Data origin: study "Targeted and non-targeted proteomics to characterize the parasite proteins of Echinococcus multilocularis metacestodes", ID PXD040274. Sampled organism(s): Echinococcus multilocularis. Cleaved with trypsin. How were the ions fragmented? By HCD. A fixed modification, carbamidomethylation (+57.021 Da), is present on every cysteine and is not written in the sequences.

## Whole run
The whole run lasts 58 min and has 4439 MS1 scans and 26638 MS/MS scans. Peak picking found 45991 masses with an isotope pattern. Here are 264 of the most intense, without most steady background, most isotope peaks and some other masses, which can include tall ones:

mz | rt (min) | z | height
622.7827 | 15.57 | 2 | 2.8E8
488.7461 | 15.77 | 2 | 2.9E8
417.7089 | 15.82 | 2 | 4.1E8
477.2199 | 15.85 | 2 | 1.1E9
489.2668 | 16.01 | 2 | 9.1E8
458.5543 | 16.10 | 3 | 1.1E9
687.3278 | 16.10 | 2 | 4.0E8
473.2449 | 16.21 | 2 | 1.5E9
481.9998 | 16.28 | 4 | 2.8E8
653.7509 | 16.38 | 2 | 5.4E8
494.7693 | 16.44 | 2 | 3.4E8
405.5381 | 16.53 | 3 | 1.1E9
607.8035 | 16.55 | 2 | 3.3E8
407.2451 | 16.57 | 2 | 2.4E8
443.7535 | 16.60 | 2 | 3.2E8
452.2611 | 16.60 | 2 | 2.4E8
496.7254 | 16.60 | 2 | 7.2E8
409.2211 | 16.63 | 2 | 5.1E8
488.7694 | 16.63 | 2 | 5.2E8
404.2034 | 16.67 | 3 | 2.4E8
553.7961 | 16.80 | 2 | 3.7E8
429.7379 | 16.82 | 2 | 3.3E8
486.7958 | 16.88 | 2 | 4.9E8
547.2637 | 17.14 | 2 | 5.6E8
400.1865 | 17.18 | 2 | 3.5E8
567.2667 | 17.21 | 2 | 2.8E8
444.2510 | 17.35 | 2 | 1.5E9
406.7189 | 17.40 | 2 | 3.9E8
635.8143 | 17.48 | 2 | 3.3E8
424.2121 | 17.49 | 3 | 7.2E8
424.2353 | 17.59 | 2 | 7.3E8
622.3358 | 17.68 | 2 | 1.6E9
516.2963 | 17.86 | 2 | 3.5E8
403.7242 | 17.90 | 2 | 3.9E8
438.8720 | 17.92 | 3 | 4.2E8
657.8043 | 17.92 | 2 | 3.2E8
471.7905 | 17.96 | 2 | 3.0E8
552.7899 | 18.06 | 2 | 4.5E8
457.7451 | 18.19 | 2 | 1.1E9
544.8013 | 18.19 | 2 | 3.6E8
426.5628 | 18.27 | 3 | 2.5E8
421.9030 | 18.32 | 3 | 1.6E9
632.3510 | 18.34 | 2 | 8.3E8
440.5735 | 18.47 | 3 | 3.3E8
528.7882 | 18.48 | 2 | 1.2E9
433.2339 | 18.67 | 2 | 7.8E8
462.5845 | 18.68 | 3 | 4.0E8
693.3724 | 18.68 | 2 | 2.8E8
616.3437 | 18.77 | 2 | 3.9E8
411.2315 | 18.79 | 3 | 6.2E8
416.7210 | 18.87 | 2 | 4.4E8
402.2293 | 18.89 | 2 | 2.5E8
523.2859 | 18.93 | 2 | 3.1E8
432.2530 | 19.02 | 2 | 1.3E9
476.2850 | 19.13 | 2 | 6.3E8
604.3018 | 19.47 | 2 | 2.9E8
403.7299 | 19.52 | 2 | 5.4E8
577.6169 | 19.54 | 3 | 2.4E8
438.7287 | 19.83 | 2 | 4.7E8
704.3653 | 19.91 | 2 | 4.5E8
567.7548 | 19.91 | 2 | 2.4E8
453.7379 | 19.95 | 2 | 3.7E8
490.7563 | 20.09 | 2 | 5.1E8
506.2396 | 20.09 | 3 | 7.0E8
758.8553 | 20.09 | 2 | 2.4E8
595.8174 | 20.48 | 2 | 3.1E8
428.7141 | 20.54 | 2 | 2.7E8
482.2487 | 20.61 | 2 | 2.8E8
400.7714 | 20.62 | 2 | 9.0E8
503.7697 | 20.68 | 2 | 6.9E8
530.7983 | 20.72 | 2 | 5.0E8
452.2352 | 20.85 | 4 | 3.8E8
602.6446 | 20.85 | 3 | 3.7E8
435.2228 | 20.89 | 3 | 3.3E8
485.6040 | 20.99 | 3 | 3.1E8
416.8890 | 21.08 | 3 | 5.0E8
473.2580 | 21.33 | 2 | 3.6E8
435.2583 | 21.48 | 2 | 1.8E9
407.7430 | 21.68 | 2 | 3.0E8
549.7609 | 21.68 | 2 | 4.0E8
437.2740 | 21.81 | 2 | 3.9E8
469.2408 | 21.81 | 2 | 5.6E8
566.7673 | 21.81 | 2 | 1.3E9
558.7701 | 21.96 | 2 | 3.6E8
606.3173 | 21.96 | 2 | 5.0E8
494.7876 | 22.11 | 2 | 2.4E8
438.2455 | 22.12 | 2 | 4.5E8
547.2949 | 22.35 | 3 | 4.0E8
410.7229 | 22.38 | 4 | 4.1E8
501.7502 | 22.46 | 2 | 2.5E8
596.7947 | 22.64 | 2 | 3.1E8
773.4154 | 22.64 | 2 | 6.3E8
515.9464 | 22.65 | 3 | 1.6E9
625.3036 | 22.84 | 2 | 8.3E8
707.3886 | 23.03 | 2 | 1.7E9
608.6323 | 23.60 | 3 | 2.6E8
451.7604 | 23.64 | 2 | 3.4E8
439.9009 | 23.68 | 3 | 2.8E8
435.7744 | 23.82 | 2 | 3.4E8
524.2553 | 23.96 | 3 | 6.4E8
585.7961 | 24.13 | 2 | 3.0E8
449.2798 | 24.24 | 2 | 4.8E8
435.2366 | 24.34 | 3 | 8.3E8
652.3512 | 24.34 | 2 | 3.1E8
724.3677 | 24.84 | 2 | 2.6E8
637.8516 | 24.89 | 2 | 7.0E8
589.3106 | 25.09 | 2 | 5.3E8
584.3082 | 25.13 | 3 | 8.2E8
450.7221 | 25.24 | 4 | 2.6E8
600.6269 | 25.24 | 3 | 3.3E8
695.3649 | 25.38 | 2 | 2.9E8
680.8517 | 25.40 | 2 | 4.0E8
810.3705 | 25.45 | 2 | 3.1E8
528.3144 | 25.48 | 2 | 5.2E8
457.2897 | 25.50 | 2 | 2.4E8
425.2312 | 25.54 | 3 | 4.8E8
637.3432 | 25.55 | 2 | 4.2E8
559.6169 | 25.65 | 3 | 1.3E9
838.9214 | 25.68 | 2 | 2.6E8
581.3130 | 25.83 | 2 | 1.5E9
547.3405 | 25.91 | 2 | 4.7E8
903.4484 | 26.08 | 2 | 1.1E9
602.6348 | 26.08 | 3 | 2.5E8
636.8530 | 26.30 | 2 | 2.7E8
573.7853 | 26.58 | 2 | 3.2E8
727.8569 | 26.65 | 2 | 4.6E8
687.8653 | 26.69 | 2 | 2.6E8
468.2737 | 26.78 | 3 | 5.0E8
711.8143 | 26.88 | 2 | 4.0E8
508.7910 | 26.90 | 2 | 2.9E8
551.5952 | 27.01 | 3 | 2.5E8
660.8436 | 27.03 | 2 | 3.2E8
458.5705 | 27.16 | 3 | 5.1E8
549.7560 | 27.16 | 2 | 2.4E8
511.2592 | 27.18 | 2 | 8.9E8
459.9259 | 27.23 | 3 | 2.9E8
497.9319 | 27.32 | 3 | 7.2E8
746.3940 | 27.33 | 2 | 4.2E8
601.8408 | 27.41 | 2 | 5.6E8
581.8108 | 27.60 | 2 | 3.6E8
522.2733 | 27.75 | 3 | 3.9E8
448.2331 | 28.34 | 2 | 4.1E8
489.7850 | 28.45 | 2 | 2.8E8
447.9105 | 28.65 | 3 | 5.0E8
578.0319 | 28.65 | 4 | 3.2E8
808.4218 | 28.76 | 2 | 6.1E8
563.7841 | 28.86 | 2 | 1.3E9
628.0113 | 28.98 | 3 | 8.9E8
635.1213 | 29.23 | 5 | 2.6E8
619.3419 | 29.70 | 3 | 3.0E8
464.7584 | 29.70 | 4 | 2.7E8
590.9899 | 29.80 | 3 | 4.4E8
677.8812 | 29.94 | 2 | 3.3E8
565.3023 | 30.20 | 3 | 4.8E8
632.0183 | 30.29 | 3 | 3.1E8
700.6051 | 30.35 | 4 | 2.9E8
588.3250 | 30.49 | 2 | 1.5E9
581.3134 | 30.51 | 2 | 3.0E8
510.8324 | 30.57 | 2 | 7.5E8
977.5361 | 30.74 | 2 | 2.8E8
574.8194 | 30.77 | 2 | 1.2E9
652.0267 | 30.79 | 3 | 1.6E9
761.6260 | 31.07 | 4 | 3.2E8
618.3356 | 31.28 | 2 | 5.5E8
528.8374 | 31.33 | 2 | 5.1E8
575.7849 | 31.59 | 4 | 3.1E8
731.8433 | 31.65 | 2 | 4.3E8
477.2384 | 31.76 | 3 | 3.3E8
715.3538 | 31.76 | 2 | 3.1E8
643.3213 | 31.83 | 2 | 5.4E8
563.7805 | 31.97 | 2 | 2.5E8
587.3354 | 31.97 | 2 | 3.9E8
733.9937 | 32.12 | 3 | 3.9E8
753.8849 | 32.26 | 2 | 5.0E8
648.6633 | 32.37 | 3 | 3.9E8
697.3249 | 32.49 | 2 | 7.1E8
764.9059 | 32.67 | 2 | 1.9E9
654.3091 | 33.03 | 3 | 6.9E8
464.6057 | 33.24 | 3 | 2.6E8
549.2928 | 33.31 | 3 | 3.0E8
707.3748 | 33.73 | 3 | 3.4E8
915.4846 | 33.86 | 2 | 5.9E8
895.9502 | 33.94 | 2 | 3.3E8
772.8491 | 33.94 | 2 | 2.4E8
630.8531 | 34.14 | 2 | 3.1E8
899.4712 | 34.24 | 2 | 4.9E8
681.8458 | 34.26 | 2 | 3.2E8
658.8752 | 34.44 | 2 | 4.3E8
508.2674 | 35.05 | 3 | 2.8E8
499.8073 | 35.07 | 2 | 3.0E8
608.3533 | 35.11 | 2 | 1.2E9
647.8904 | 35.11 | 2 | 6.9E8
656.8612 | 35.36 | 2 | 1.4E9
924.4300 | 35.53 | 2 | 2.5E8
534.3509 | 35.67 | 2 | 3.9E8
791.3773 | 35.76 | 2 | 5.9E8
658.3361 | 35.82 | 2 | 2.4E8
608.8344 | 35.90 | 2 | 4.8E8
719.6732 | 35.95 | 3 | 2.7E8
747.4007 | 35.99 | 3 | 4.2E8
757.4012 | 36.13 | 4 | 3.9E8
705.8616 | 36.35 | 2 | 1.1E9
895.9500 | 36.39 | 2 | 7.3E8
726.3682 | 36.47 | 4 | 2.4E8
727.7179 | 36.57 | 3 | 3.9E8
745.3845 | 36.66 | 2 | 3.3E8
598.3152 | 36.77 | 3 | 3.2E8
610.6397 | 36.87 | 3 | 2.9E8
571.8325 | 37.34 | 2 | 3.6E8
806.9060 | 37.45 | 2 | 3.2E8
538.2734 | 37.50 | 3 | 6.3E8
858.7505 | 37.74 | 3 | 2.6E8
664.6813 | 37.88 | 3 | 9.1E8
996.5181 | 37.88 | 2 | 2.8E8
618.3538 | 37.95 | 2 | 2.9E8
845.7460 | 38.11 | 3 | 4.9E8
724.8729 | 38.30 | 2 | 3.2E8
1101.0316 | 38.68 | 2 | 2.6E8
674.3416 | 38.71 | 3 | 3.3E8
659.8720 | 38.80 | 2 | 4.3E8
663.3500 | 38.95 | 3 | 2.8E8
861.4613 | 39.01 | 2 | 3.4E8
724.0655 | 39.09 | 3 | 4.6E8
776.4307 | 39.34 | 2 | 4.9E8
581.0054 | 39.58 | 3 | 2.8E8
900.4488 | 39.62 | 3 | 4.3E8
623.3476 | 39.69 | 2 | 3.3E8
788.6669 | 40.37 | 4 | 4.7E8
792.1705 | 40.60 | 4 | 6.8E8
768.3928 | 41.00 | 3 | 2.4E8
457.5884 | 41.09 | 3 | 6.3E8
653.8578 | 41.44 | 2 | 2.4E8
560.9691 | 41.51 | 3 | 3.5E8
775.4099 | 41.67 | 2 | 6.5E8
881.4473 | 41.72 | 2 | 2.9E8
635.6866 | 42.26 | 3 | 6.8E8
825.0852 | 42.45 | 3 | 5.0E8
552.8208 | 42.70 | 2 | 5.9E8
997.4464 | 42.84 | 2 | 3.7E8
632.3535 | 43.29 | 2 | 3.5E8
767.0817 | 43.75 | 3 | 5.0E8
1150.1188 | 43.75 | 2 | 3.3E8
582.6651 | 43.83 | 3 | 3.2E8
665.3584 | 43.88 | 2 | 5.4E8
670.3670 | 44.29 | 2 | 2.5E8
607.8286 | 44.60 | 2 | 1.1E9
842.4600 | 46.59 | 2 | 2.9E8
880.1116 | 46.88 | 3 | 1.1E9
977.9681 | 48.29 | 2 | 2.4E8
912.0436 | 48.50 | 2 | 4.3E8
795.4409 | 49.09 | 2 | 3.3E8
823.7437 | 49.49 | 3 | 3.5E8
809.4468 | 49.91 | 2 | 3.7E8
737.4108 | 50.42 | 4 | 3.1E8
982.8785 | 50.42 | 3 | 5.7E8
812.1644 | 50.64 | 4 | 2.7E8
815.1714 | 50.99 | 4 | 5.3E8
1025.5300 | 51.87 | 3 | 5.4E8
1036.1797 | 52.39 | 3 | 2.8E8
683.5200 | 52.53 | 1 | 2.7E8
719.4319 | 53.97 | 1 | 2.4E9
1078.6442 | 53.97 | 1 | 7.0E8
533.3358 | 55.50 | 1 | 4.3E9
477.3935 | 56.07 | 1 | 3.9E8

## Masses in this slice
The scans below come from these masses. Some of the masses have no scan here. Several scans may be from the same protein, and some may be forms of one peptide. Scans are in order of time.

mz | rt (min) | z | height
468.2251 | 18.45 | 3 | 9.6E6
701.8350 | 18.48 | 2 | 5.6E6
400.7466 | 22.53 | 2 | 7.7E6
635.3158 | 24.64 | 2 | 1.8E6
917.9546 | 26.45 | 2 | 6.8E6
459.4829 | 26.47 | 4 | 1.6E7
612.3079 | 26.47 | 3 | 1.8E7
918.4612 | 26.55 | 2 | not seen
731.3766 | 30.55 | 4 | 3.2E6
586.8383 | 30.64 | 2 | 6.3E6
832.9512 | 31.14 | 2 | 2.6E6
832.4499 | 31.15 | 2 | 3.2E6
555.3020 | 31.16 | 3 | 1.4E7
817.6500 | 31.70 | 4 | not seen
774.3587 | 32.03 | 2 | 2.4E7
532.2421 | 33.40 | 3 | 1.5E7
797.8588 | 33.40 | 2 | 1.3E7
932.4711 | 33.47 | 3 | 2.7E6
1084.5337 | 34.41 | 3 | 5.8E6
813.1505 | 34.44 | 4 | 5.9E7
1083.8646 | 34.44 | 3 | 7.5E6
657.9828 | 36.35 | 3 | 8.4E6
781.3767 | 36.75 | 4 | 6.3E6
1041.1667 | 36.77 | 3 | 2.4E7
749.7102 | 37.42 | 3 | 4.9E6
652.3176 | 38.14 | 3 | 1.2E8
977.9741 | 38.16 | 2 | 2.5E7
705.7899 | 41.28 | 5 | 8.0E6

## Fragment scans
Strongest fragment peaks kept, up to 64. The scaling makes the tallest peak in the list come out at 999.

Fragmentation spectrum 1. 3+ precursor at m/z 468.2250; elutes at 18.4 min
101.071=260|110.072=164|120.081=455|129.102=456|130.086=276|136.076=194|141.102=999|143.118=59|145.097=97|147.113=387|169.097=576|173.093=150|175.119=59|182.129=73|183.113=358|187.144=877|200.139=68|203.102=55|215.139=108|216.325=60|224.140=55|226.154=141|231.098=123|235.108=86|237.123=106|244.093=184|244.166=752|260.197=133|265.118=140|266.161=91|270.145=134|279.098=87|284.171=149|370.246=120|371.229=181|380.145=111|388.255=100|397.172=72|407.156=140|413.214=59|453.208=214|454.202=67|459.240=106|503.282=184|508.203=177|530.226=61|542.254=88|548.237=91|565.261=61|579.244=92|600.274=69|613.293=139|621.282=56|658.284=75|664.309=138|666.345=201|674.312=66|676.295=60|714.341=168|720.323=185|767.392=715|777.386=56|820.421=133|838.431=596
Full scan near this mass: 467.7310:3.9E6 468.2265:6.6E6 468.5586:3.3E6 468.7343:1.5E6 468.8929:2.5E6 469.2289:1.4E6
Peak annotations: y1 147.113, y2 284.171, y3 413.214, y4 542.254, y5 613.293, y6 714.341, y1-H2O 129.102, y1-NH3 130.086, y2-H2O 266.161, b4-H2O 453.208, b5-H2O 600.274, a1 101.071, a2 200.139, imm(H) 110.072, imm(F) 120.081
Peptide call: QVQDFATAEEHK
Estimated probability: 99%
From: Complement component 1 Q subcomponent binding (EmuJ_000940000, A0A068YH94)

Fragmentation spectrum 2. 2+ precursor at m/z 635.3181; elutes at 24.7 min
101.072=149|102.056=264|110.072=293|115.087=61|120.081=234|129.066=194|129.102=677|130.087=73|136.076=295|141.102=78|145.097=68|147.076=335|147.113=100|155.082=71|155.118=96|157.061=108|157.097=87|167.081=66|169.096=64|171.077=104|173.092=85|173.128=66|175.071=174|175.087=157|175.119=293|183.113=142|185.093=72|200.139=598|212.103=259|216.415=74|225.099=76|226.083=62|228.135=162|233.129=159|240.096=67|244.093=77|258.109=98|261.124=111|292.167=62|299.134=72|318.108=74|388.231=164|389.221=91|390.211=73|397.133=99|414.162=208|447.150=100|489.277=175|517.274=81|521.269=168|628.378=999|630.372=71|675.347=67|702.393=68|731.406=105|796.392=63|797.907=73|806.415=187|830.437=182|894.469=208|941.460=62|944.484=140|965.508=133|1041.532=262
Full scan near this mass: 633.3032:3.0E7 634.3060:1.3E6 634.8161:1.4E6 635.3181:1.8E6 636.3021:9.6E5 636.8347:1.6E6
Peak annotations: y1 175.119, y8 941.460, b2 200.139, b2-NH3 183.113, imm(E) 102.056, imm(F) 120.081
Peptide call: KAEALCSSFTR
Estimated probability: 50%
From: Spectrin nuclear envelope protein (EmuJ_000496800, A0A068XZN6), if the peptide is right

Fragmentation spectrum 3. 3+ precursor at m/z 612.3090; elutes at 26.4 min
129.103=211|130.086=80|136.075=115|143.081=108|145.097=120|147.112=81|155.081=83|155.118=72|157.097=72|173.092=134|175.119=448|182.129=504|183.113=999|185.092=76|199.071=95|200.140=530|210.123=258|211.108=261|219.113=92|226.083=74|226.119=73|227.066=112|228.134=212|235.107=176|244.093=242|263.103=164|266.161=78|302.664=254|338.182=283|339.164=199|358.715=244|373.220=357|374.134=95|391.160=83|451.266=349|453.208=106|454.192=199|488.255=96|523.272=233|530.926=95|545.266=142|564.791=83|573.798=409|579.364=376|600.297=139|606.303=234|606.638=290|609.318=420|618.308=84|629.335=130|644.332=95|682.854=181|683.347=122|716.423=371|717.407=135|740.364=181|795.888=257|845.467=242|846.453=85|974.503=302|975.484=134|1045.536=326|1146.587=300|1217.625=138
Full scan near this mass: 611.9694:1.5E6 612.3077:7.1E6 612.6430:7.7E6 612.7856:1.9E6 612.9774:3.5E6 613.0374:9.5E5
Against scan 1, the neutral mass is about 432.25 Da heavier. Moved by the same mass: that scan's y1 to 579.364 (y4 here), y2 to 716.423 (y5 here), y3 to 845.467 (y6 here), y4 to 974.503 (y7 here), y5 to 1045.536 (y8 here).
Peak annotations: y1 175.119, y2 338.182, y3 451.266, y4 579.364, y5 716.423, y5^2 358.715, y6 845.467, y7 974.503, y8 1045.536, y8^2 523.272, y9 1146.587, y9^2 573.798, y10 1217.625, y10^2 609.318, y11^2 682.854, y12^2 740.364, b2 228.134, y9-H2O^2 564.791, y13-NH3^2 795.888, b2-H2O 210.123, b2-NH3 211.108, b3-NH3 339.164, b4-H2O 453.208, b4-NH3 454.192, a2 200.140, prec-H2O^3 606.303, prec-NH3^3 606.638, internal AT-CO 145.097, internal AT-H2O 155.081, internal AT 173.092, internal FA 219.113, internal DF-CO 235.107, internal QD 244.093, internal DF 263.103, internal HK 266.161, internal QDF 391.160, imm(Y) 136.075
Peptide call: QVQDFATAEEHKLYR
Estimated probability: 99%
From: Complement component 1 Q subcomponent binding (EmuJ_000940000, A0A068YH94)

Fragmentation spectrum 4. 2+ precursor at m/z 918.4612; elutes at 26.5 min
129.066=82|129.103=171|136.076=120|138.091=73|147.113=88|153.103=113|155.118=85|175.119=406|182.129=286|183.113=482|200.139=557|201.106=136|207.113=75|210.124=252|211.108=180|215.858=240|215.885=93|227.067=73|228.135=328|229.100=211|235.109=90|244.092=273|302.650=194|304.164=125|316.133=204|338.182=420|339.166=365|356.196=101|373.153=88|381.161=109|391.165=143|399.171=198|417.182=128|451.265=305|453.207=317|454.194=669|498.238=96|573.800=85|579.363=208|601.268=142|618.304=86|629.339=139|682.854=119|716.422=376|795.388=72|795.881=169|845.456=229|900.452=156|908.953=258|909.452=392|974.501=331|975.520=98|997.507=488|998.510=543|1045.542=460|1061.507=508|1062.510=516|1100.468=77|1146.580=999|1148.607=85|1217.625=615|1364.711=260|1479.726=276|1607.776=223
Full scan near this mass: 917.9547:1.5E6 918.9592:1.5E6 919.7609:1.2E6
Peak annotations: y1 175.119, y2 338.182, y3 451.265, y4 579.363, y5 716.422, y6 845.456, y7 974.501, y8 1045.542, y9 1146.580, y9^2 573.800, y10 1217.625, y11 1364.711, y11^2 682.854, y12 1479.726, y13 1607.776, b2 228.135, b3 356.196, y13-H2O^2 795.388, y13-NH3^2 795.881, b2-H2O 210.124, b2-NH3 211.108, b3-NH3 339.166, b4-H2O 453.207, b4-NH3 454.194, b5-NH3 601.268, a2 200.139, prec-H2O^2 908.953, prec-NH3^2 909.452, internal QD 244.092, imm(Y) 136.076
Peptide call: QVQDFATAEEHKLYR picked at isotope +1
Estimated probability: 99%
From: Complement component 1 Q subcomponent binding (EmuJ_000940000, A0A068YH94)

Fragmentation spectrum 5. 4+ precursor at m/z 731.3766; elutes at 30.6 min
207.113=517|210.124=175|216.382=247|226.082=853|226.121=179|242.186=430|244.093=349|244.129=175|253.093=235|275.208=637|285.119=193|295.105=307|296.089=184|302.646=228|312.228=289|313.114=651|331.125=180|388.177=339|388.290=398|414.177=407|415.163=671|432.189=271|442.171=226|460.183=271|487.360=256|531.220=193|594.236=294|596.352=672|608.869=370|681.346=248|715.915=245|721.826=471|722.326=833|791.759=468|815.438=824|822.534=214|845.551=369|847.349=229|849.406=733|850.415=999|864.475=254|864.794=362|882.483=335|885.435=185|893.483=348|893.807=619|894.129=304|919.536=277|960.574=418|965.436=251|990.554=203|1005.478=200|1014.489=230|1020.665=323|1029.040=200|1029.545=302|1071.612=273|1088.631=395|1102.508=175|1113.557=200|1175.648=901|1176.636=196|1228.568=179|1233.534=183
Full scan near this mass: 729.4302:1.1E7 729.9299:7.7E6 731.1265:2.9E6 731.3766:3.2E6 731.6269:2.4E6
Peak annotations: y2 275.208, y3 388.290, y4 487.360, y8 845.551, y9 960.574, y10 1088.631, y11^2 608.869, y13^2 715.915, y16^2 882.483, y21^3 791.759, y22^3 815.438, b2 244.093, b3 331.125, y10-NH3 1071.612, b2-H2O 226.082, b3-H2O 313.114, b4-H2O 460.183, b5-H2O 531.220, b7-H2O 847.349, internal ACR 388.177
Peptide call: ENSFACRPPVGFEVDKQDGTSIVLKK picked at isotope +1
Estimated probability: 99%
From: Complement component 1 Q subcomponent binding (EmuJ_000940000, A0A068YH94)

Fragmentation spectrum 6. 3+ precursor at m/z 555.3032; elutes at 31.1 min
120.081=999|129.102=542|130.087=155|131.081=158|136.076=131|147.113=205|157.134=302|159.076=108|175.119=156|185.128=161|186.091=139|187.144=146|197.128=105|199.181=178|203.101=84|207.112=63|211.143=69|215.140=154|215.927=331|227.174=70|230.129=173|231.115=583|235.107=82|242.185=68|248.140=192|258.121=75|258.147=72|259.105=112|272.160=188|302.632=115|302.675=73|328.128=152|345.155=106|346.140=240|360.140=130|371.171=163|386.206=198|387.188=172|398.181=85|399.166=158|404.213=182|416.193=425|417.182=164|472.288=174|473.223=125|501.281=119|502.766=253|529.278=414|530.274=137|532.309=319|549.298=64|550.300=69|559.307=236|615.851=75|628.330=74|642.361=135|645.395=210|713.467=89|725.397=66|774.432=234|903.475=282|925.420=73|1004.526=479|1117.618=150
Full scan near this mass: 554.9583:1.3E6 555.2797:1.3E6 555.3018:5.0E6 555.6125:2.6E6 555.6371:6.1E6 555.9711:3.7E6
Peak annotations: y1 147.113, y3 404.213, y4 532.309, y5 645.395, y6 774.432, y7 903.475, y8 1004.526, y8^2 502.766, y9 1117.618, y9^2 559.307, y10^2 615.851, y1-H2O 129.102, y1-NH3 130.087, y2-H2O 258.147, y3-H2O 386.206, y3-NH3 387.188, y9-H2O^2 550.300, b2-H2O 258.121, b2-NH3 259.105, b3-H2O 345.155, b3-NH3 346.140, b4-H2O 416.193, b4-NH3 417.182, b5-H2O 529.278, b6-H2O 642.361, a2 248.140, prec-H2O^3 549.298, internal SA-CO 131.081, internal AI-CO 157.134, internal SA 159.076, internal AI 185.128, internal LT-CO 187.144, internal LT-H2O 197.128, internal IL-CO 199.181, internal FS-CO 207.112, internal LT 215.140, internal IL 227.174, internal FS 235.107, internal IK 242.185, internal SAI 272.160, internal TEE 360.140, internal LTEE 473.223, imm(F) 120.081
Peptide call: QFSAILTEEIKQEK
Estimated probability: 99%
From: Complement component 1 Q subcomponent binding (EmuJ_000940000, A0A068YH94)

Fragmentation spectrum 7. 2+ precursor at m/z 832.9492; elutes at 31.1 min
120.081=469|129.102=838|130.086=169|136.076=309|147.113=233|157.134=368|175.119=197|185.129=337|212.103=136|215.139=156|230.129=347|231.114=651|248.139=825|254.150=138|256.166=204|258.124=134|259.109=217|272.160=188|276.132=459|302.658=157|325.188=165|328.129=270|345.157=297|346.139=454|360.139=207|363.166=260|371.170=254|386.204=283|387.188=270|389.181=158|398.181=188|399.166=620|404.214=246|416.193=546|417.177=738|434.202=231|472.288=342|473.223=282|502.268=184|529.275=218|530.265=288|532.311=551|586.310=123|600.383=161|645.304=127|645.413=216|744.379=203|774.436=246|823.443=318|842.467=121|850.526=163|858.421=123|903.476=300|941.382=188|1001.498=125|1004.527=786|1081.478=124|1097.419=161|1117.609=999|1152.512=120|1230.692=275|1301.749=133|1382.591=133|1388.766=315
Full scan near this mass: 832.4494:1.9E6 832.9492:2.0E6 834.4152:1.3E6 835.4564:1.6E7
Peak annotations: y1 147.113, y3 404.214, y4 532.311, y6 774.436, y7 903.476, y8 1004.527, y9 1117.609, y10 1230.692, b2 276.132, b3 363.166, b4 434.202, y1-H2O 129.102, y1-NH3 130.086, y3-H2O 386.204, y3-NH3 387.188, b2-H2O 258.124, b2-NH3 259.109, b3-H2O 345.157, b3-NH3 346.139, b4-H2O 416.193, b4-NH3 417.177, b5-H2O 529.275, b5-NH3 530.265, b9-H2O 1001.498, a2 248.139, prec-H2O^2 823.443, internal AI-CO 157.134, internal AI 185.129, internal LT 215.139, internal SAI-H2O 254.150, internal SAI 272.160, internal TEE 360.139, internal LTEE 473.223, imm(F) 120.081
Peptide call: QFSAILTEEIKQEK picked at isotope +1
Estimated probability: 99%
From: Complement component 1 Q subcomponent binding (EmuJ_000940000, A0A068YH94)

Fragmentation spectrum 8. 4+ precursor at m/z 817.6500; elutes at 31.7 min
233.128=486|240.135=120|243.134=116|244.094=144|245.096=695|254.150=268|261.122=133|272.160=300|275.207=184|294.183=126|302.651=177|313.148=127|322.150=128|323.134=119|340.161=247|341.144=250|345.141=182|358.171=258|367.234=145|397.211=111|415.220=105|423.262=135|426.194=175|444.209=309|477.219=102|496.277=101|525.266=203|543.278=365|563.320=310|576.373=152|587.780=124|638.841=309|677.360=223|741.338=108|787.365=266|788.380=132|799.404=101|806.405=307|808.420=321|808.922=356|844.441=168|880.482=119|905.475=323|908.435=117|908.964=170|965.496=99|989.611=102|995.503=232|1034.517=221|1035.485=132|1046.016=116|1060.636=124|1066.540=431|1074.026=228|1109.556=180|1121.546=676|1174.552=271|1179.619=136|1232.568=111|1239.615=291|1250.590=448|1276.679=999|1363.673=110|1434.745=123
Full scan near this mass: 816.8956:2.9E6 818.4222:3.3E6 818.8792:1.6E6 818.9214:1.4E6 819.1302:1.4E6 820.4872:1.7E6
Peak annotations: y2 275.207, y5 576.373, y9 989.611, y10 1060.636, y15^2 808.922, y16^2 844.441, y17^2 908.964, y18^2 965.496, y20^2 1074.026, y21^2 1109.556, y23^2 1239.615, b5 444.209, b6 543.278, b8 787.365, b3-H2O 240.135, b5-H2O 426.194, b6-H2O 525.266, internal GAD 244.094, internal TGAD 345.141
Peptide call: VTGADVPM(+15.99)PYAGCLEAACTSHASNIVTTVKK picked at isotope +3
Estimated probability: 90%
From: Pyruvate dehydrogenase E1 component subunit beta (EmuJ_000956200, A0A068YHS6)

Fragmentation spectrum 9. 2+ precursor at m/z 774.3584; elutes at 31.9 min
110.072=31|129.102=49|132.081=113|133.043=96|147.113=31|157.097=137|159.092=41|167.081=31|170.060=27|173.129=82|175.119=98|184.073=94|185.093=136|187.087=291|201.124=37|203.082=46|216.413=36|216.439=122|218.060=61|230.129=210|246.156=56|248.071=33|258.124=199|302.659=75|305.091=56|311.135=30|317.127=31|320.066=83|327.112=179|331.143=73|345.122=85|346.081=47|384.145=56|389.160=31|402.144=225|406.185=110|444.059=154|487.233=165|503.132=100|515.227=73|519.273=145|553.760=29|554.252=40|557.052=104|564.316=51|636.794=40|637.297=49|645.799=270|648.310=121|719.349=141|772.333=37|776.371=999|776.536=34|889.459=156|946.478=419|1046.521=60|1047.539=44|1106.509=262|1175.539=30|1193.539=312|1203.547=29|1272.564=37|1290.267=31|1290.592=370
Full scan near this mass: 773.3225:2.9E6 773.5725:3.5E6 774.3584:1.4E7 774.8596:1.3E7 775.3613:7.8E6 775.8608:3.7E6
Peak annotations: y1 175.119, y2 246.156, y3 406.185, y4 519.273, y5 648.310, y6 719.349, y7 776.371, y8 889.459, y9 946.478, y10 1106.509, y10^2 553.760, y11 1193.539, y12 1290.592, y12^2 645.799, b2 258.124, y3-NH3 389.160, y11-H2O 1175.539, y12-H2O^2 636.794, a2 230.129, internal PS-CO 157.097, internal PS-H2O 167.081, internal PS 185.093, internal CG 218.060, internal SC 248.071, internal SCG 305.091, internal PSC-H2O 327.112, internal CGI 331.143, internal PSC 345.122, internal PSCG 402.144, internal PSCGI 515.227, imm(C(cam)) 133.043, imm(W) 159.092, y12-H2O^2+i 637.297
Peptide call: AWPSCGIGAEICAR
Estimated probability: 99%
From: Pyruvate dehydrogenase E1 component subunit beta (EmuJ_000956200, A0A068YHS6)

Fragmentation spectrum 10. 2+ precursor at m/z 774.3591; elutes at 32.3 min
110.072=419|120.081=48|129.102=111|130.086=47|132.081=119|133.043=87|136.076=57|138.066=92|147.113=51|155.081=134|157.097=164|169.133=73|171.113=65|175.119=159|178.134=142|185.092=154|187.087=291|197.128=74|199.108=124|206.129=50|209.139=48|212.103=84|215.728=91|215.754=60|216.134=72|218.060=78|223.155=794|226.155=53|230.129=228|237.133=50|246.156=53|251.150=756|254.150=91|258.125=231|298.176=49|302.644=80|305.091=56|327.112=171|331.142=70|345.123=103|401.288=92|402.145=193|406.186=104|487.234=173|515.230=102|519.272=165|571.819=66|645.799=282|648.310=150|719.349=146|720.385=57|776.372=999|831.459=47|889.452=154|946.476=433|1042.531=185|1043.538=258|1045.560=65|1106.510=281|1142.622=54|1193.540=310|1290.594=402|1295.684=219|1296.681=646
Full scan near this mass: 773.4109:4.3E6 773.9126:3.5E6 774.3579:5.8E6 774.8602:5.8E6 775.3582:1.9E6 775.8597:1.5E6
The same precursor as scan 9 and at about the same time. Recurring here: that scan's y6, y7, y8, y9, y10, y11, y12 and y12^2.
Peak annotations: y1 175.119, y2 246.156, y3 406.186, y4 519.272, y5 648.310, y6 719.349, y7 776.372, y8 889.452, y9 946.476, y10 1106.510, y11 1193.540, y12 1290.594, y12^2 645.799, b2 258.125, a2 230.129, internal SCG 305.091, internal PSC-H2O 327.112, internal CGI 331.142, internal PSC 345.123, internal PSCG 402.145, internal PSCGI 515.230, imm(C(cam)) 133.043
Peptide call: AWPSCGIGAEICAR
Estimated probability: 99%
From: Pyruvate dehydrogenase E1 component subunit beta (EmuJ_000956200, A0A068YHS6)

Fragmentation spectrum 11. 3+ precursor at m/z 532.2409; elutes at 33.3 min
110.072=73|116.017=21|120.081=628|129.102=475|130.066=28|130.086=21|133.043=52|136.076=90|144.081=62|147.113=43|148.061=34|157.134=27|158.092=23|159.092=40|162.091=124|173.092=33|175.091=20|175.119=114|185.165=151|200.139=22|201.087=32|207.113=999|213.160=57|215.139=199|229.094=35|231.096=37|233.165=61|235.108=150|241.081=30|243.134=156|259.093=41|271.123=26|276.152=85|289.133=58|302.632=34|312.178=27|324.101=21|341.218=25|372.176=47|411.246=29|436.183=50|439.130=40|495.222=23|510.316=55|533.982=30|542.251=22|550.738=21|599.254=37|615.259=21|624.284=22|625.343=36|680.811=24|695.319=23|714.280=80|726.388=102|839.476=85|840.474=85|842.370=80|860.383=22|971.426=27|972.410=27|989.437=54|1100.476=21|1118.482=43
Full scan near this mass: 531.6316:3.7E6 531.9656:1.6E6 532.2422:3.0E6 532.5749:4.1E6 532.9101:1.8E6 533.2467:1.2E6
Peak annotations: y1 148.061, y2 276.152, y3 436.183, y4 599.254, y5 714.280, y6 842.370, y7 989.437, y7^2 495.222, y8 1118.482, y10^2 680.811, b2 235.108, y2-NH3^2 130.066, y7-H2O 971.426, y7-NH3 972.410, y8-H2O 1100.476, y8-H2O^2 550.738, y9-H2O^2 615.259, a2 207.113, internal LE-CO 215.139, internal EE-CO 231.096, internal EE-H2O 241.081, internal LE 243.134, internal EE 259.093, internal CK 289.133, internal YC 324.101, internal LEE 372.176, internal DYC 439.130, imm(F) 120.081, imm(C(cam)) 133.043, imm(Y) 136.076
Peptide call: SFLEEFKDYCKE
Estimated probability: 99%
From: Complement component 1 Q subcomponent binding (EmuJ_000940000, A0A068YH94)

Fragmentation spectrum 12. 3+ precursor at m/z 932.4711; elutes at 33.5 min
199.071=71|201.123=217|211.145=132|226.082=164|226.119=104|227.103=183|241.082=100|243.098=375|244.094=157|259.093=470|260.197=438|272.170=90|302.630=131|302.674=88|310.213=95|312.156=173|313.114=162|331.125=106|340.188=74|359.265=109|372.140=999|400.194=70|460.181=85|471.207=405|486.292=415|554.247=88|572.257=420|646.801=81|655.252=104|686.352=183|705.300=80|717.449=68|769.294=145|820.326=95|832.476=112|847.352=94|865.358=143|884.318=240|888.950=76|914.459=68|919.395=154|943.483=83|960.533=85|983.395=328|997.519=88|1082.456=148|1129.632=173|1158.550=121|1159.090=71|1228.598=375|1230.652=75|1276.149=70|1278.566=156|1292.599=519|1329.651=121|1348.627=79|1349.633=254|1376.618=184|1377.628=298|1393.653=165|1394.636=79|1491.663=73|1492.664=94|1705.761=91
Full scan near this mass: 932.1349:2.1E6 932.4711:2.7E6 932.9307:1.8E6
Peak annotations: y2 260.197, y3 359.265, y7 717.449, y8 832.476, y9 960.533, b2 244.094, b3 331.125, b7 865.358, b13 1491.663, b15 1705.761, b2-H2O 226.082, b3-H2O 313.114, b4-H2O 460.181, b7-H2O 847.352, b13+i 1492.664
Peptide call: ENSFACRPPVGFEVDKQDGTSIVLK picked at isotope +2
Estimated probability: 90%
From: Complement component 1 Q subcomponent binding (EmuJ_000940000, A0A068YH94)

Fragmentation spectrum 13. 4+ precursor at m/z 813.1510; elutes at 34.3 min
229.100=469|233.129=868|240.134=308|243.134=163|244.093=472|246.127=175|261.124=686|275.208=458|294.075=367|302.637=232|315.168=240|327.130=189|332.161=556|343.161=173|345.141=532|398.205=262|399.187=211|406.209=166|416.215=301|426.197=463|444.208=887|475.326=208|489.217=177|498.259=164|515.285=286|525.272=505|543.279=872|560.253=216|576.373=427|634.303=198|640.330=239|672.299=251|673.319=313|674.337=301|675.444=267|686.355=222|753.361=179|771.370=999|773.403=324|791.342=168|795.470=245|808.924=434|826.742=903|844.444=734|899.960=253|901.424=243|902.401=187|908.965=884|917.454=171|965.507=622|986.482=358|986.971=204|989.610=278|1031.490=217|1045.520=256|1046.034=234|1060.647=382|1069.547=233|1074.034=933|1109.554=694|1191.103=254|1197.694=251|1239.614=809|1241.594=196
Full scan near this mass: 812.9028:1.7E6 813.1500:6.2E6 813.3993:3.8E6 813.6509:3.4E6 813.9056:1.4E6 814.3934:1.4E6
Peak annotations: y2 275.208, y4 475.326, y5 576.373, y6 675.444, y9 989.610, y10 1060.647, y11 1197.694, y14^2 773.403, y15^2 808.924, y16^2 844.444, y17^2 908.965, y18^2 965.507, y19^2 1045.520, y20^2 1074.034, y21^2 1109.554, y23^2 1239.614, y23^3 826.742, b5 444.208, b6 543.279, b7 640.330, b8 771.370, b10 1031.490, y17-H2O^2 899.960, b3-H2O 240.134, b5-H2O 426.197, b6-H2O 525.272, b8-H2O 753.361, a5 416.215, a6 515.285, internal PM 229.100, internal PY-CO 233.129, internal LE 243.134, internal GAD 244.093, internal PY 261.124, internal SNI 315.168, internal PYA 332.161, internal GADV 343.161, internal TGAD 345.141, internal PMPY 489.217, internal PMPYA 560.253
Peptide call: VTGADVPMPYAGCLEAACTSHASNIVTTVKK picked at isotope +1
Estimated probability: 99%
From: Pyruvate dehydrogenase E1 component subunit beta (EmuJ_000956200, A0A068YHS6)

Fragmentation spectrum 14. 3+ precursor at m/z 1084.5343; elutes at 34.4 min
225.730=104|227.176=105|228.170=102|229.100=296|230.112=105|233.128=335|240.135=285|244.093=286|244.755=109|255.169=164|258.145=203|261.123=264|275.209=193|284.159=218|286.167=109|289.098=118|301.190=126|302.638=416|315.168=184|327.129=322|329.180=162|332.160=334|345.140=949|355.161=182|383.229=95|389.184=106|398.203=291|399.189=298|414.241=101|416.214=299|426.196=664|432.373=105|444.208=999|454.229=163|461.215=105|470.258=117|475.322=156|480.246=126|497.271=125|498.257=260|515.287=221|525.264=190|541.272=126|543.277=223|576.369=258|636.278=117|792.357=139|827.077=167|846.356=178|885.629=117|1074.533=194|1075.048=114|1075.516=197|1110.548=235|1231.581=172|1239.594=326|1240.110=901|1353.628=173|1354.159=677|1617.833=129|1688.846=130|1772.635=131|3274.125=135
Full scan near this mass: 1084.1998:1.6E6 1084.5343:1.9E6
Peak annotations: y2 275.209, y4 475.322, y5 576.369, y15 1617.833, y16 1688.846, y20^2 1074.533, y23^2 1240.110, y25^2 1354.159, b3 258.145, b4 329.180, b5 444.208, b6 543.277, y23-NH3^2 1231.581, b3-H2O 240.135, b5-H2O 426.196, b6-H2O 525.264, a5 416.214, internal TGA 230.112, internal GAD 244.093, internal AGC 289.098, internal PYA 332.160, internal TGAD 345.140, internal PYAG 389.184
Peptide call: VTGADVPMPYAGCLEAACTSHASN(+0.98)IVTTVKK picked at isotope +2
Estimated probability: 90%
From: Pyruvate dehydrogenase E1 component subunit beta (EmuJ_000956200, A0A068YHS6)

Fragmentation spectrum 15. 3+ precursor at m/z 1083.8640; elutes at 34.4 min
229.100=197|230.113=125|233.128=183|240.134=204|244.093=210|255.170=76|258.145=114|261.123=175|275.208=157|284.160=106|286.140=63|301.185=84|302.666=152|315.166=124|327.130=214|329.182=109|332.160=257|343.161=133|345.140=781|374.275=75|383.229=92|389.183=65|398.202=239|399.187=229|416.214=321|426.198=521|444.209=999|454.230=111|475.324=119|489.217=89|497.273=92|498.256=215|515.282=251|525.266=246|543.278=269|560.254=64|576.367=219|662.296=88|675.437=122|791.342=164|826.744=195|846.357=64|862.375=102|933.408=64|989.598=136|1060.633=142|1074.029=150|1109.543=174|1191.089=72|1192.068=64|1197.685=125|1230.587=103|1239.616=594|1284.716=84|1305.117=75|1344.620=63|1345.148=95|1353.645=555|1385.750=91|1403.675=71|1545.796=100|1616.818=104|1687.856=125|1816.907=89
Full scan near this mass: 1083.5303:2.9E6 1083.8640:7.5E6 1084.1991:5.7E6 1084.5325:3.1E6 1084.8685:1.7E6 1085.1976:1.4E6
Peak annotations: y2 275.208, y3 374.275, y4 475.324, y5 576.367, y6 675.437, y9 989.598, y10 1060.633, y11 1197.685, y12 1284.716, y13 1385.750, y14 1545.796, y15 1616.818, y16 1687.856, y17 1816.907, y20^2 1074.029, y21^2 1109.543, y22^2 1191.089, y23^2 1239.616, y24^2 1305.117, y25^2 1353.645, b3 258.145, b4 329.182, b5 444.209, b6 543.278, y23-H2O^2 1230.587, y25-NH3^2 1345.148, b3-H2O 240.134, b5-H2O 426.198, b6-H2O 525.266, a4 301.185, a5 416.214, a6 515.282, internal PM 229.100, internal TGA 230.113, internal PY-CO 233.128, internal GAD 244.093, internal PY 261.123, internal ADV 286.140, internal SNI 315.166, internal PYA 332.160, internal GADV 343.161, internal TGAD 345.140, internal PYAG 389.183, internal PMPY 489.217, internal PMPYA 560.254, internal PYAGCL 662.296
Peptide call: VTGADVPMPYAGCLEAACTSHASNIVTTVKK picked at isotope +1
Estimated probability: 99%
From: Pyruvate dehydrogenase E1 component subunit beta (EmuJ_000956200, A0A068YHS6)

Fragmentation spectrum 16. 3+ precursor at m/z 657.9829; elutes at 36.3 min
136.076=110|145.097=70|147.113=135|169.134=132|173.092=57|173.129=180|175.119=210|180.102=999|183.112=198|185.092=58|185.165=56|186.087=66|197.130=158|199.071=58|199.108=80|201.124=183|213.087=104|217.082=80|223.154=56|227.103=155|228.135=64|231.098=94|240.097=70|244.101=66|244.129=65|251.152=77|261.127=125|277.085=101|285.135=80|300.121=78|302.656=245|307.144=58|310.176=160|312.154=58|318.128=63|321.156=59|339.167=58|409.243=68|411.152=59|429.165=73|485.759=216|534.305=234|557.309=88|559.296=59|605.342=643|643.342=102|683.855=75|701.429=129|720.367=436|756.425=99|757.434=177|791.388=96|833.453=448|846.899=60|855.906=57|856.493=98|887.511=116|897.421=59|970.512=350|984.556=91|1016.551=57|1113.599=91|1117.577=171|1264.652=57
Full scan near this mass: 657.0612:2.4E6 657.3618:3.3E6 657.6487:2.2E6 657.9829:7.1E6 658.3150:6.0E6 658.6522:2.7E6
Peak annotations: y1 175.119, y4 534.305, y5 605.342, y6 720.367, y7 833.453, y8 970.512, y8^2 485.759, y9 1117.577, y9^2 559.296, y10 1264.652, y13^2 791.388, y14^2 855.906, b2 261.127, y2-NH3 321.156, y14-H2O^2 846.899, b2-CH4SO 197.130, internal SET-H2O 300.121, internal SET 318.128, imm(Y) 136.076
Peptide call: IM(+15.99)ESETFFHLDAPVYR picked at isotope +1
Estimated probability: 99%
From: Pyruvate dehydrogenase E1 component subunit beta (EmuJ_000956200, A0A068YHS6)

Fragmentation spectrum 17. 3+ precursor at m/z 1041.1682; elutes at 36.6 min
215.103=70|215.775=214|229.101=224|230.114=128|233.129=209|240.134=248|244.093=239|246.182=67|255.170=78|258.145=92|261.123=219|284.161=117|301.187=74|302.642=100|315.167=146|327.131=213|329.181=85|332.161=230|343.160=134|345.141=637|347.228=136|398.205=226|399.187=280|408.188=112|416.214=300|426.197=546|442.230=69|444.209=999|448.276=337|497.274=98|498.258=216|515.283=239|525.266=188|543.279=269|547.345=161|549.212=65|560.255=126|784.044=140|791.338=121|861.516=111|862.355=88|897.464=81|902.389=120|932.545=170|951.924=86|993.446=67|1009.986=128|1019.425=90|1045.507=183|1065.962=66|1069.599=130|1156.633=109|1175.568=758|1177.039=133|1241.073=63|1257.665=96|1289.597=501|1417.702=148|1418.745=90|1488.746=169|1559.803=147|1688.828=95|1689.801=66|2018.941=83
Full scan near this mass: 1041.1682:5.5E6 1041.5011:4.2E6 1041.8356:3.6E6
Peak annotations: y2 246.182, y3 347.228, y4 448.276, y5 547.345, y8 861.516, y9 932.545, y10 1069.599, y11 1156.633, y12 1257.665, y13 1417.702, y14 1488.746, y15 1559.803, y16 1688.828, y19 2018.941, y19^2 1009.986, y20^2 1045.507, y22^2 1175.568, y23^2 1241.073, y24^2 1289.597, b3 258.145, b4 329.181, b5 444.209, b6 543.279, b3-H2O 240.134, b5-H2O 426.197, b6-H2O 525.266, a4 301.187, a5 416.214, a6 515.283, internal DV 215.103, internal PM 229.101, internal TGA 230.114, internal PY-CO 233.129, internal GAD 244.093, internal PY 261.123, internal SNI 315.167, internal PYA 332.161, internal GADV 343.160, internal TGAD 345.141, internal PYAGC 549.212, internal PMPYA 560.255
Peptide call: VTGADVPMPYAGCLEAACTSHASNIVTTVK picked at isotope +1
Estimated probability: 99%
From: Pyruvate dehydrogenase E1 component subunit beta (EmuJ_000956200, A0A068YHS6)

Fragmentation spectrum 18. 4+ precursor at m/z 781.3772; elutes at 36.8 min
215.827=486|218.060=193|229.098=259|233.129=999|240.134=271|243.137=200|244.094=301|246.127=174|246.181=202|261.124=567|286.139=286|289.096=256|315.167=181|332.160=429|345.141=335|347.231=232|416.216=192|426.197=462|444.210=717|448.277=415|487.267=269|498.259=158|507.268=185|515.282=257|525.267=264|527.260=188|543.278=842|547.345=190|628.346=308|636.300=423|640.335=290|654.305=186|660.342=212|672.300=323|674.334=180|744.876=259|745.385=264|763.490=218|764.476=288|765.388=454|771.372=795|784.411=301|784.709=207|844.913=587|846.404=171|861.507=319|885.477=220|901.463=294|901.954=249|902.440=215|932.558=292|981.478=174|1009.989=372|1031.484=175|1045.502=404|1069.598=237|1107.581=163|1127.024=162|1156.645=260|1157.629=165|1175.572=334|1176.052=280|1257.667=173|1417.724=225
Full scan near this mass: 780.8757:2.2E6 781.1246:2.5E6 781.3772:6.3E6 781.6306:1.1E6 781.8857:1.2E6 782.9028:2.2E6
Peak annotations: y2 246.181, y3 347.231, y4 448.277, y5 547.345, y8 861.507, y9 932.558, y10 1069.598, y11 1156.645, y12 1257.667, y13 1417.724, y14^2 744.876, y16^2 844.913, y17^2 901.463, y18^2 981.478, y19^2 1009.989, y20^2 1045.502, y21^2 1127.024, y22^2 1175.572, b5 444.210, b6 543.278, b7 640.335, b8 771.372, b10 1031.484, b3-H2O 240.134, b5-H2O 426.197, b6-H2O 525.267, a5 416.216, a6 515.282, internal GC 218.060, internal PY-CO 233.129, internal GAD 244.094, internal PY 261.124, internal ADV 286.139, internal AGC 289.096, internal SNI 315.167, internal PYA 332.160, internal TGAD 345.141
Peptide call: VTGADVPMPYAGCLEAACTSHASNIVTTVK picked at isotope +2
Estimated probability: 99%
From: Pyruvate dehydrogenase E1 component subunit beta (EmuJ_000956200, A0A068YHS6)

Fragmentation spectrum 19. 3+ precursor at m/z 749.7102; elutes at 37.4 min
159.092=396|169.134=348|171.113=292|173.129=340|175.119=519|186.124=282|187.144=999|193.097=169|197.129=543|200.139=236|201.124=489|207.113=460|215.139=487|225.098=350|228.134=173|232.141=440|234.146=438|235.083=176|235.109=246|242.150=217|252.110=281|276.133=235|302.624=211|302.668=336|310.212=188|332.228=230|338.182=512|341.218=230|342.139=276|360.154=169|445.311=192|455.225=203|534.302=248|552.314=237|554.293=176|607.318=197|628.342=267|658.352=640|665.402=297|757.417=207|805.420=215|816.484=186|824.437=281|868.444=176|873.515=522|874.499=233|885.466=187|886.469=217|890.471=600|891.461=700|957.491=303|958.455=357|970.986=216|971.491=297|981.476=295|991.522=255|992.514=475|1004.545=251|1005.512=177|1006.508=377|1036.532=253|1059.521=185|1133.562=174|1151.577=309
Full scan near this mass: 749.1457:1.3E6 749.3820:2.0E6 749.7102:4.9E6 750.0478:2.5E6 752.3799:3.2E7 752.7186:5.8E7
Peak annotations: no assignments
Peptide call: none found

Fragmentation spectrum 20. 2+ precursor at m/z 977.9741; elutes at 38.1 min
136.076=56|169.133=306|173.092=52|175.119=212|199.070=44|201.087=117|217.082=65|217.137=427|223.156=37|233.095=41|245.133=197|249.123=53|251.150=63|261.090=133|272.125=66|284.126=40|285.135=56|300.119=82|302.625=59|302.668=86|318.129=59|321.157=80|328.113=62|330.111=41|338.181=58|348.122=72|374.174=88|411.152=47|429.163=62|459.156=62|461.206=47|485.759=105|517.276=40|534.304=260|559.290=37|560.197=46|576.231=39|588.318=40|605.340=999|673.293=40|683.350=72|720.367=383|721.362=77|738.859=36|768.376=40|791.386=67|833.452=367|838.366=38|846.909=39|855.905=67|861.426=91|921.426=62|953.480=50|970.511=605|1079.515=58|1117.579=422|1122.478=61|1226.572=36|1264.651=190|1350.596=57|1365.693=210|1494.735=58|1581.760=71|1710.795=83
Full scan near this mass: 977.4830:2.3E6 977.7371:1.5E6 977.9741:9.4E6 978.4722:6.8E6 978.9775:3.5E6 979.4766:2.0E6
Peak annotations: y1 175.119, y2 338.181, y4 534.304, y5 605.340, y6 720.367, y7 833.452, y8 970.511, y8^2 485.759, y9 1117.579, y9^2 559.290, y10 1264.651, y11 1365.693, y11^2 683.350, y12 1494.735, y13 1581.760, y13^2 791.386, y14 1710.795, y14^2 855.905, y15^2 921.426, b2 245.133, b3 374.174, b4 461.206, b7 838.366, b9 1122.478, b11 1350.596, y2-NH3 321.157, y4-NH3 517.276, y5-NH3 588.318, y8-NH3 953.480, y12-H2O^2 738.859, y14-H2O^2 846.909, b6-H2O 673.293, a2 217.137, internal ES-H2O 199.070, internal ES 217.082, internal HL-CO 223.156, internal ME-CO 233.095, internal TF 249.123, internal HL 251.150, internal ME 261.090, internal DAP 284.126, internal FH 285.135, internal SET-H2O 300.119, internal SET 318.129, internal MES-H2O 330.111, internal MES 348.122, imm(Y) 136.076
Peptide call: IMESETFFHLDAPVYR
Estimated probability: 99%
From: Pyruvate dehydrogenase E1 component subunit beta (EmuJ_000956200, A0A068YHS6)

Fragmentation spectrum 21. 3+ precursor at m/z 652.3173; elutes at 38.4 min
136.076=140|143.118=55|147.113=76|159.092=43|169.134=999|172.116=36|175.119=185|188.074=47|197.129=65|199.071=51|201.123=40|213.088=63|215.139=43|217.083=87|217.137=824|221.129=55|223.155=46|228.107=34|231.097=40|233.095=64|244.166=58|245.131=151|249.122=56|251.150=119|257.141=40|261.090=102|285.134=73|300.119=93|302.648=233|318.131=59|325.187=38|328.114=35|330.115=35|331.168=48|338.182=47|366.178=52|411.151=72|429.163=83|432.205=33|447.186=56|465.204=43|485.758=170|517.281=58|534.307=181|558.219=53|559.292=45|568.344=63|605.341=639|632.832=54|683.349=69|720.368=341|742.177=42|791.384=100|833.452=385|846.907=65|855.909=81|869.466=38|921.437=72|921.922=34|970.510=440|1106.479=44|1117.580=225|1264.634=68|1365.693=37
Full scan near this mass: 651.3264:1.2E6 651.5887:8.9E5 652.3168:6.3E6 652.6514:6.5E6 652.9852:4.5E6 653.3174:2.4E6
Same neutral mass as scan 20, in a different charge state and at about the same time. Recurring here: scan 20's y8^2, y9, y9^2, y11, y11^2, y13^2, y14^2 and y15^2.
Peak annotations: y1 175.119, y2 338.182, y4 534.307, y5 605.341, y6 720.368, y7 833.452, y8 970.510, y8^2 485.758, y9 1117.580, y9^2 559.292, y10^2 632.832, y11 1365.693, y11^2 683.349, y13^2 791.384, y14^2 855.909, y15^2 921.437, b2 245.131, y4-NH3 517.281, y14-H2O^2 846.907, a2 217.137, internal PV-CO 169.134, internal PV 197.129, internal ES-H2O 199.071, internal ET-H2O 213.088, internal ES 217.083, internal TF-CO 221.129, internal HL-CO 223.155, internal ET 231.097, internal ME-CO 233.095, internal TF 249.122, internal HL 251.150, internal FH-CO 257.141, internal ME 261.090, internal FH 285.134, internal SET-H2O 300.119, internal SET 318.131, internal HLD 366.178, internal FFH 432.205, imm(Y) 136.076
Peptide call: IMESETFFHLDAPVYR
Estimated probability: 99%
From: Pyruvate dehydrogenase E1 component subunit beta (EmuJ_000956200, A0A068YHS6)

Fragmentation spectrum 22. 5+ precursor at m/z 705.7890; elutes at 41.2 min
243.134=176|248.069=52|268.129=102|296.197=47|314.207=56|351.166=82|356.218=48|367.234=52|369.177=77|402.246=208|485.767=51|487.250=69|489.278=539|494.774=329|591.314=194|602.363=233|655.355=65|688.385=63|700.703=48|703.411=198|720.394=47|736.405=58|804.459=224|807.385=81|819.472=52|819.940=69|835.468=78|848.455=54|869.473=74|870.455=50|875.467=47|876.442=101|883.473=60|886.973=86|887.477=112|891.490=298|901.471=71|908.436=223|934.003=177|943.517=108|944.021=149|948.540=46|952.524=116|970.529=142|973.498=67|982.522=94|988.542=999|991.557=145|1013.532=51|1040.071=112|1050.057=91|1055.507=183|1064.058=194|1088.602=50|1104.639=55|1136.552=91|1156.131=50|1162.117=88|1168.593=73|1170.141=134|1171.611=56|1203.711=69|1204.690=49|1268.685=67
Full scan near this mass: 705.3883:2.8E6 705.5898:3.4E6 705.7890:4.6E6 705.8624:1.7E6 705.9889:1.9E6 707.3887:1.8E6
Peak annotations: no assignments
Peptide call: no confident match

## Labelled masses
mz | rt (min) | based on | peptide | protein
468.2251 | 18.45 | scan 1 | QVQDFATAEEHK | Complement component 1 Q subcomponent binding (A0A068YH94)
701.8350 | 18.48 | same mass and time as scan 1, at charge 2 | QVQDFATAEEHK | Complement component 1 Q subcomponent binding (A0A068YH94)
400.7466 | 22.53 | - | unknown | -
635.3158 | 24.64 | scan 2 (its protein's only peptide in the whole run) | KAEALCSSFTR (only a guess) | Spectrin nuclear envelope protein (A0A068XZN6), if the peptide is right (rests on one peptide)
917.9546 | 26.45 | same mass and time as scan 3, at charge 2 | QVQDFATAEEHKLYR | Complement component 1 Q subcomponent binding (A0A068YH94)
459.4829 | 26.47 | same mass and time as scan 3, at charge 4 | QVQDFATAEEHKLYR | Complement component 1 Q subcomponent binding (A0A068YH94)
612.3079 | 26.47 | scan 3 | QVQDFATAEEHKLYR | Complement component 1 Q subcomponent binding (A0A068YH94)
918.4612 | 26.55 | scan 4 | QVQDFATAEEHKLYR picked at isotope +1 | Complement component 1 Q subcomponent binding (A0A068YH94)
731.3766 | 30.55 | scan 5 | ENSFACRPPVGFEVDKQDGTSIVLKK picked at isotope +1 | Complement component 1 Q subcomponent binding (A0A068YH94)
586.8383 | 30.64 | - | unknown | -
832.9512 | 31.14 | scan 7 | QFSAILTEEIKQEK picked at isotope +1 | Complement component 1 Q subcomponent binding (A0A068YH94)
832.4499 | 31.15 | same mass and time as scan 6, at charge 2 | QFSAILTEEIKQEK | Complement component 1 Q subcomponent binding (A0A068YH94)
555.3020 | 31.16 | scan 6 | QFSAILTEEIKQEK | Complement component 1 Q subcomponent binding (A0A068YH94)
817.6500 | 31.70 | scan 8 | VTGADVPM(+15.99)PYAGCLEAACTSHASNIVTTVKK picked at isotope +3 | Pyruvate dehydrogenase E1 component subunit beta (A0A068YHS6)
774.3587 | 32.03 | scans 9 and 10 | AWPSCGIGAEICAR | Pyruvate dehydrogenase E1 component subunit beta (A0A068YHS6)
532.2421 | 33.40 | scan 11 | SFLEEFKDYCKE | Complement component 1 Q subcomponent binding (A0A068YH94)
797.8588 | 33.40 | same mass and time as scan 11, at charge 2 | SFLEEFKDYCKE | Complement component 1 Q subcomponent binding (A0A068YH94)
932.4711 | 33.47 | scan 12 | ENSFACRPPVGFEVDKQDGTSIVLK picked at isotope +2 | Complement component 1 Q subcomponent binding (A0A068YH94)
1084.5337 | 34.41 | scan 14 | VTGADVPMPYAGCLEAACTSHASN(+0.98)IVTTVKK picked at isotope +2 | Pyruvate dehydrogenase E1 component subunit beta (A0A068YHS6)
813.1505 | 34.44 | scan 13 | VTGADVPMPYAGCLEAACTSHASNIVTTVKK picked at isotope +1 | Pyruvate dehydrogenase E1 component subunit beta (A0A068YHS6)
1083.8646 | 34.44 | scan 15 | VTGADVPMPYAGCLEAACTSHASNIVTTVKK picked at isotope +1 | Pyruvate dehydrogenase E1 component subunit beta (A0A068YHS6)
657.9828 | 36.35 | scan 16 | IM(+15.99)ESETFFHLDAPVYR picked at isotope +1 | Pyruvate dehydrogenase E1 component subunit beta (A0A068YHS6)
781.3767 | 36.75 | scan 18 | VTGADVPMPYAGCLEAACTSHASNIVTTVK picked at isotope +2 | Pyruvate dehydrogenase E1 component subunit beta (A0A068YHS6)
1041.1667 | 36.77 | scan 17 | VTGADVPMPYAGCLEAACTSHASNIVTTVK picked at isotope +1 | Pyruvate dehydrogenase E1 component subunit beta (A0A068YHS6)
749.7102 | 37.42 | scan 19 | unknown | -
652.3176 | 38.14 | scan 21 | IMESETFFHLDAPVYR | Pyruvate dehydrogenase E1 component subunit beta (A0A068YHS6)
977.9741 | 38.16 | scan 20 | IMESETFFHLDAPVYR | Pyruvate dehydrogenase E1 component subunit beta (A0A068YHS6)
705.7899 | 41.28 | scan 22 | unknown | -

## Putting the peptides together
- Scans 1, 3, 4, 5, 6, 7, 11 and 12: 6 peptides of Complement component 1 Q subcomponent binding (EmuJ_000940000, A0A068YH94). These scans cover residues 50-89 and 216-242 of its 242 residues.
- Scans 8, 9, 10, 13, 14, 15, 16, 17, 18, 20 and 21: 4 peptides of Pyruvate dehydrogenase E1 component subunit beta (EmuJ_000956200, A0A068YHS6). These scans cover residues 294-354 of its 359 residues.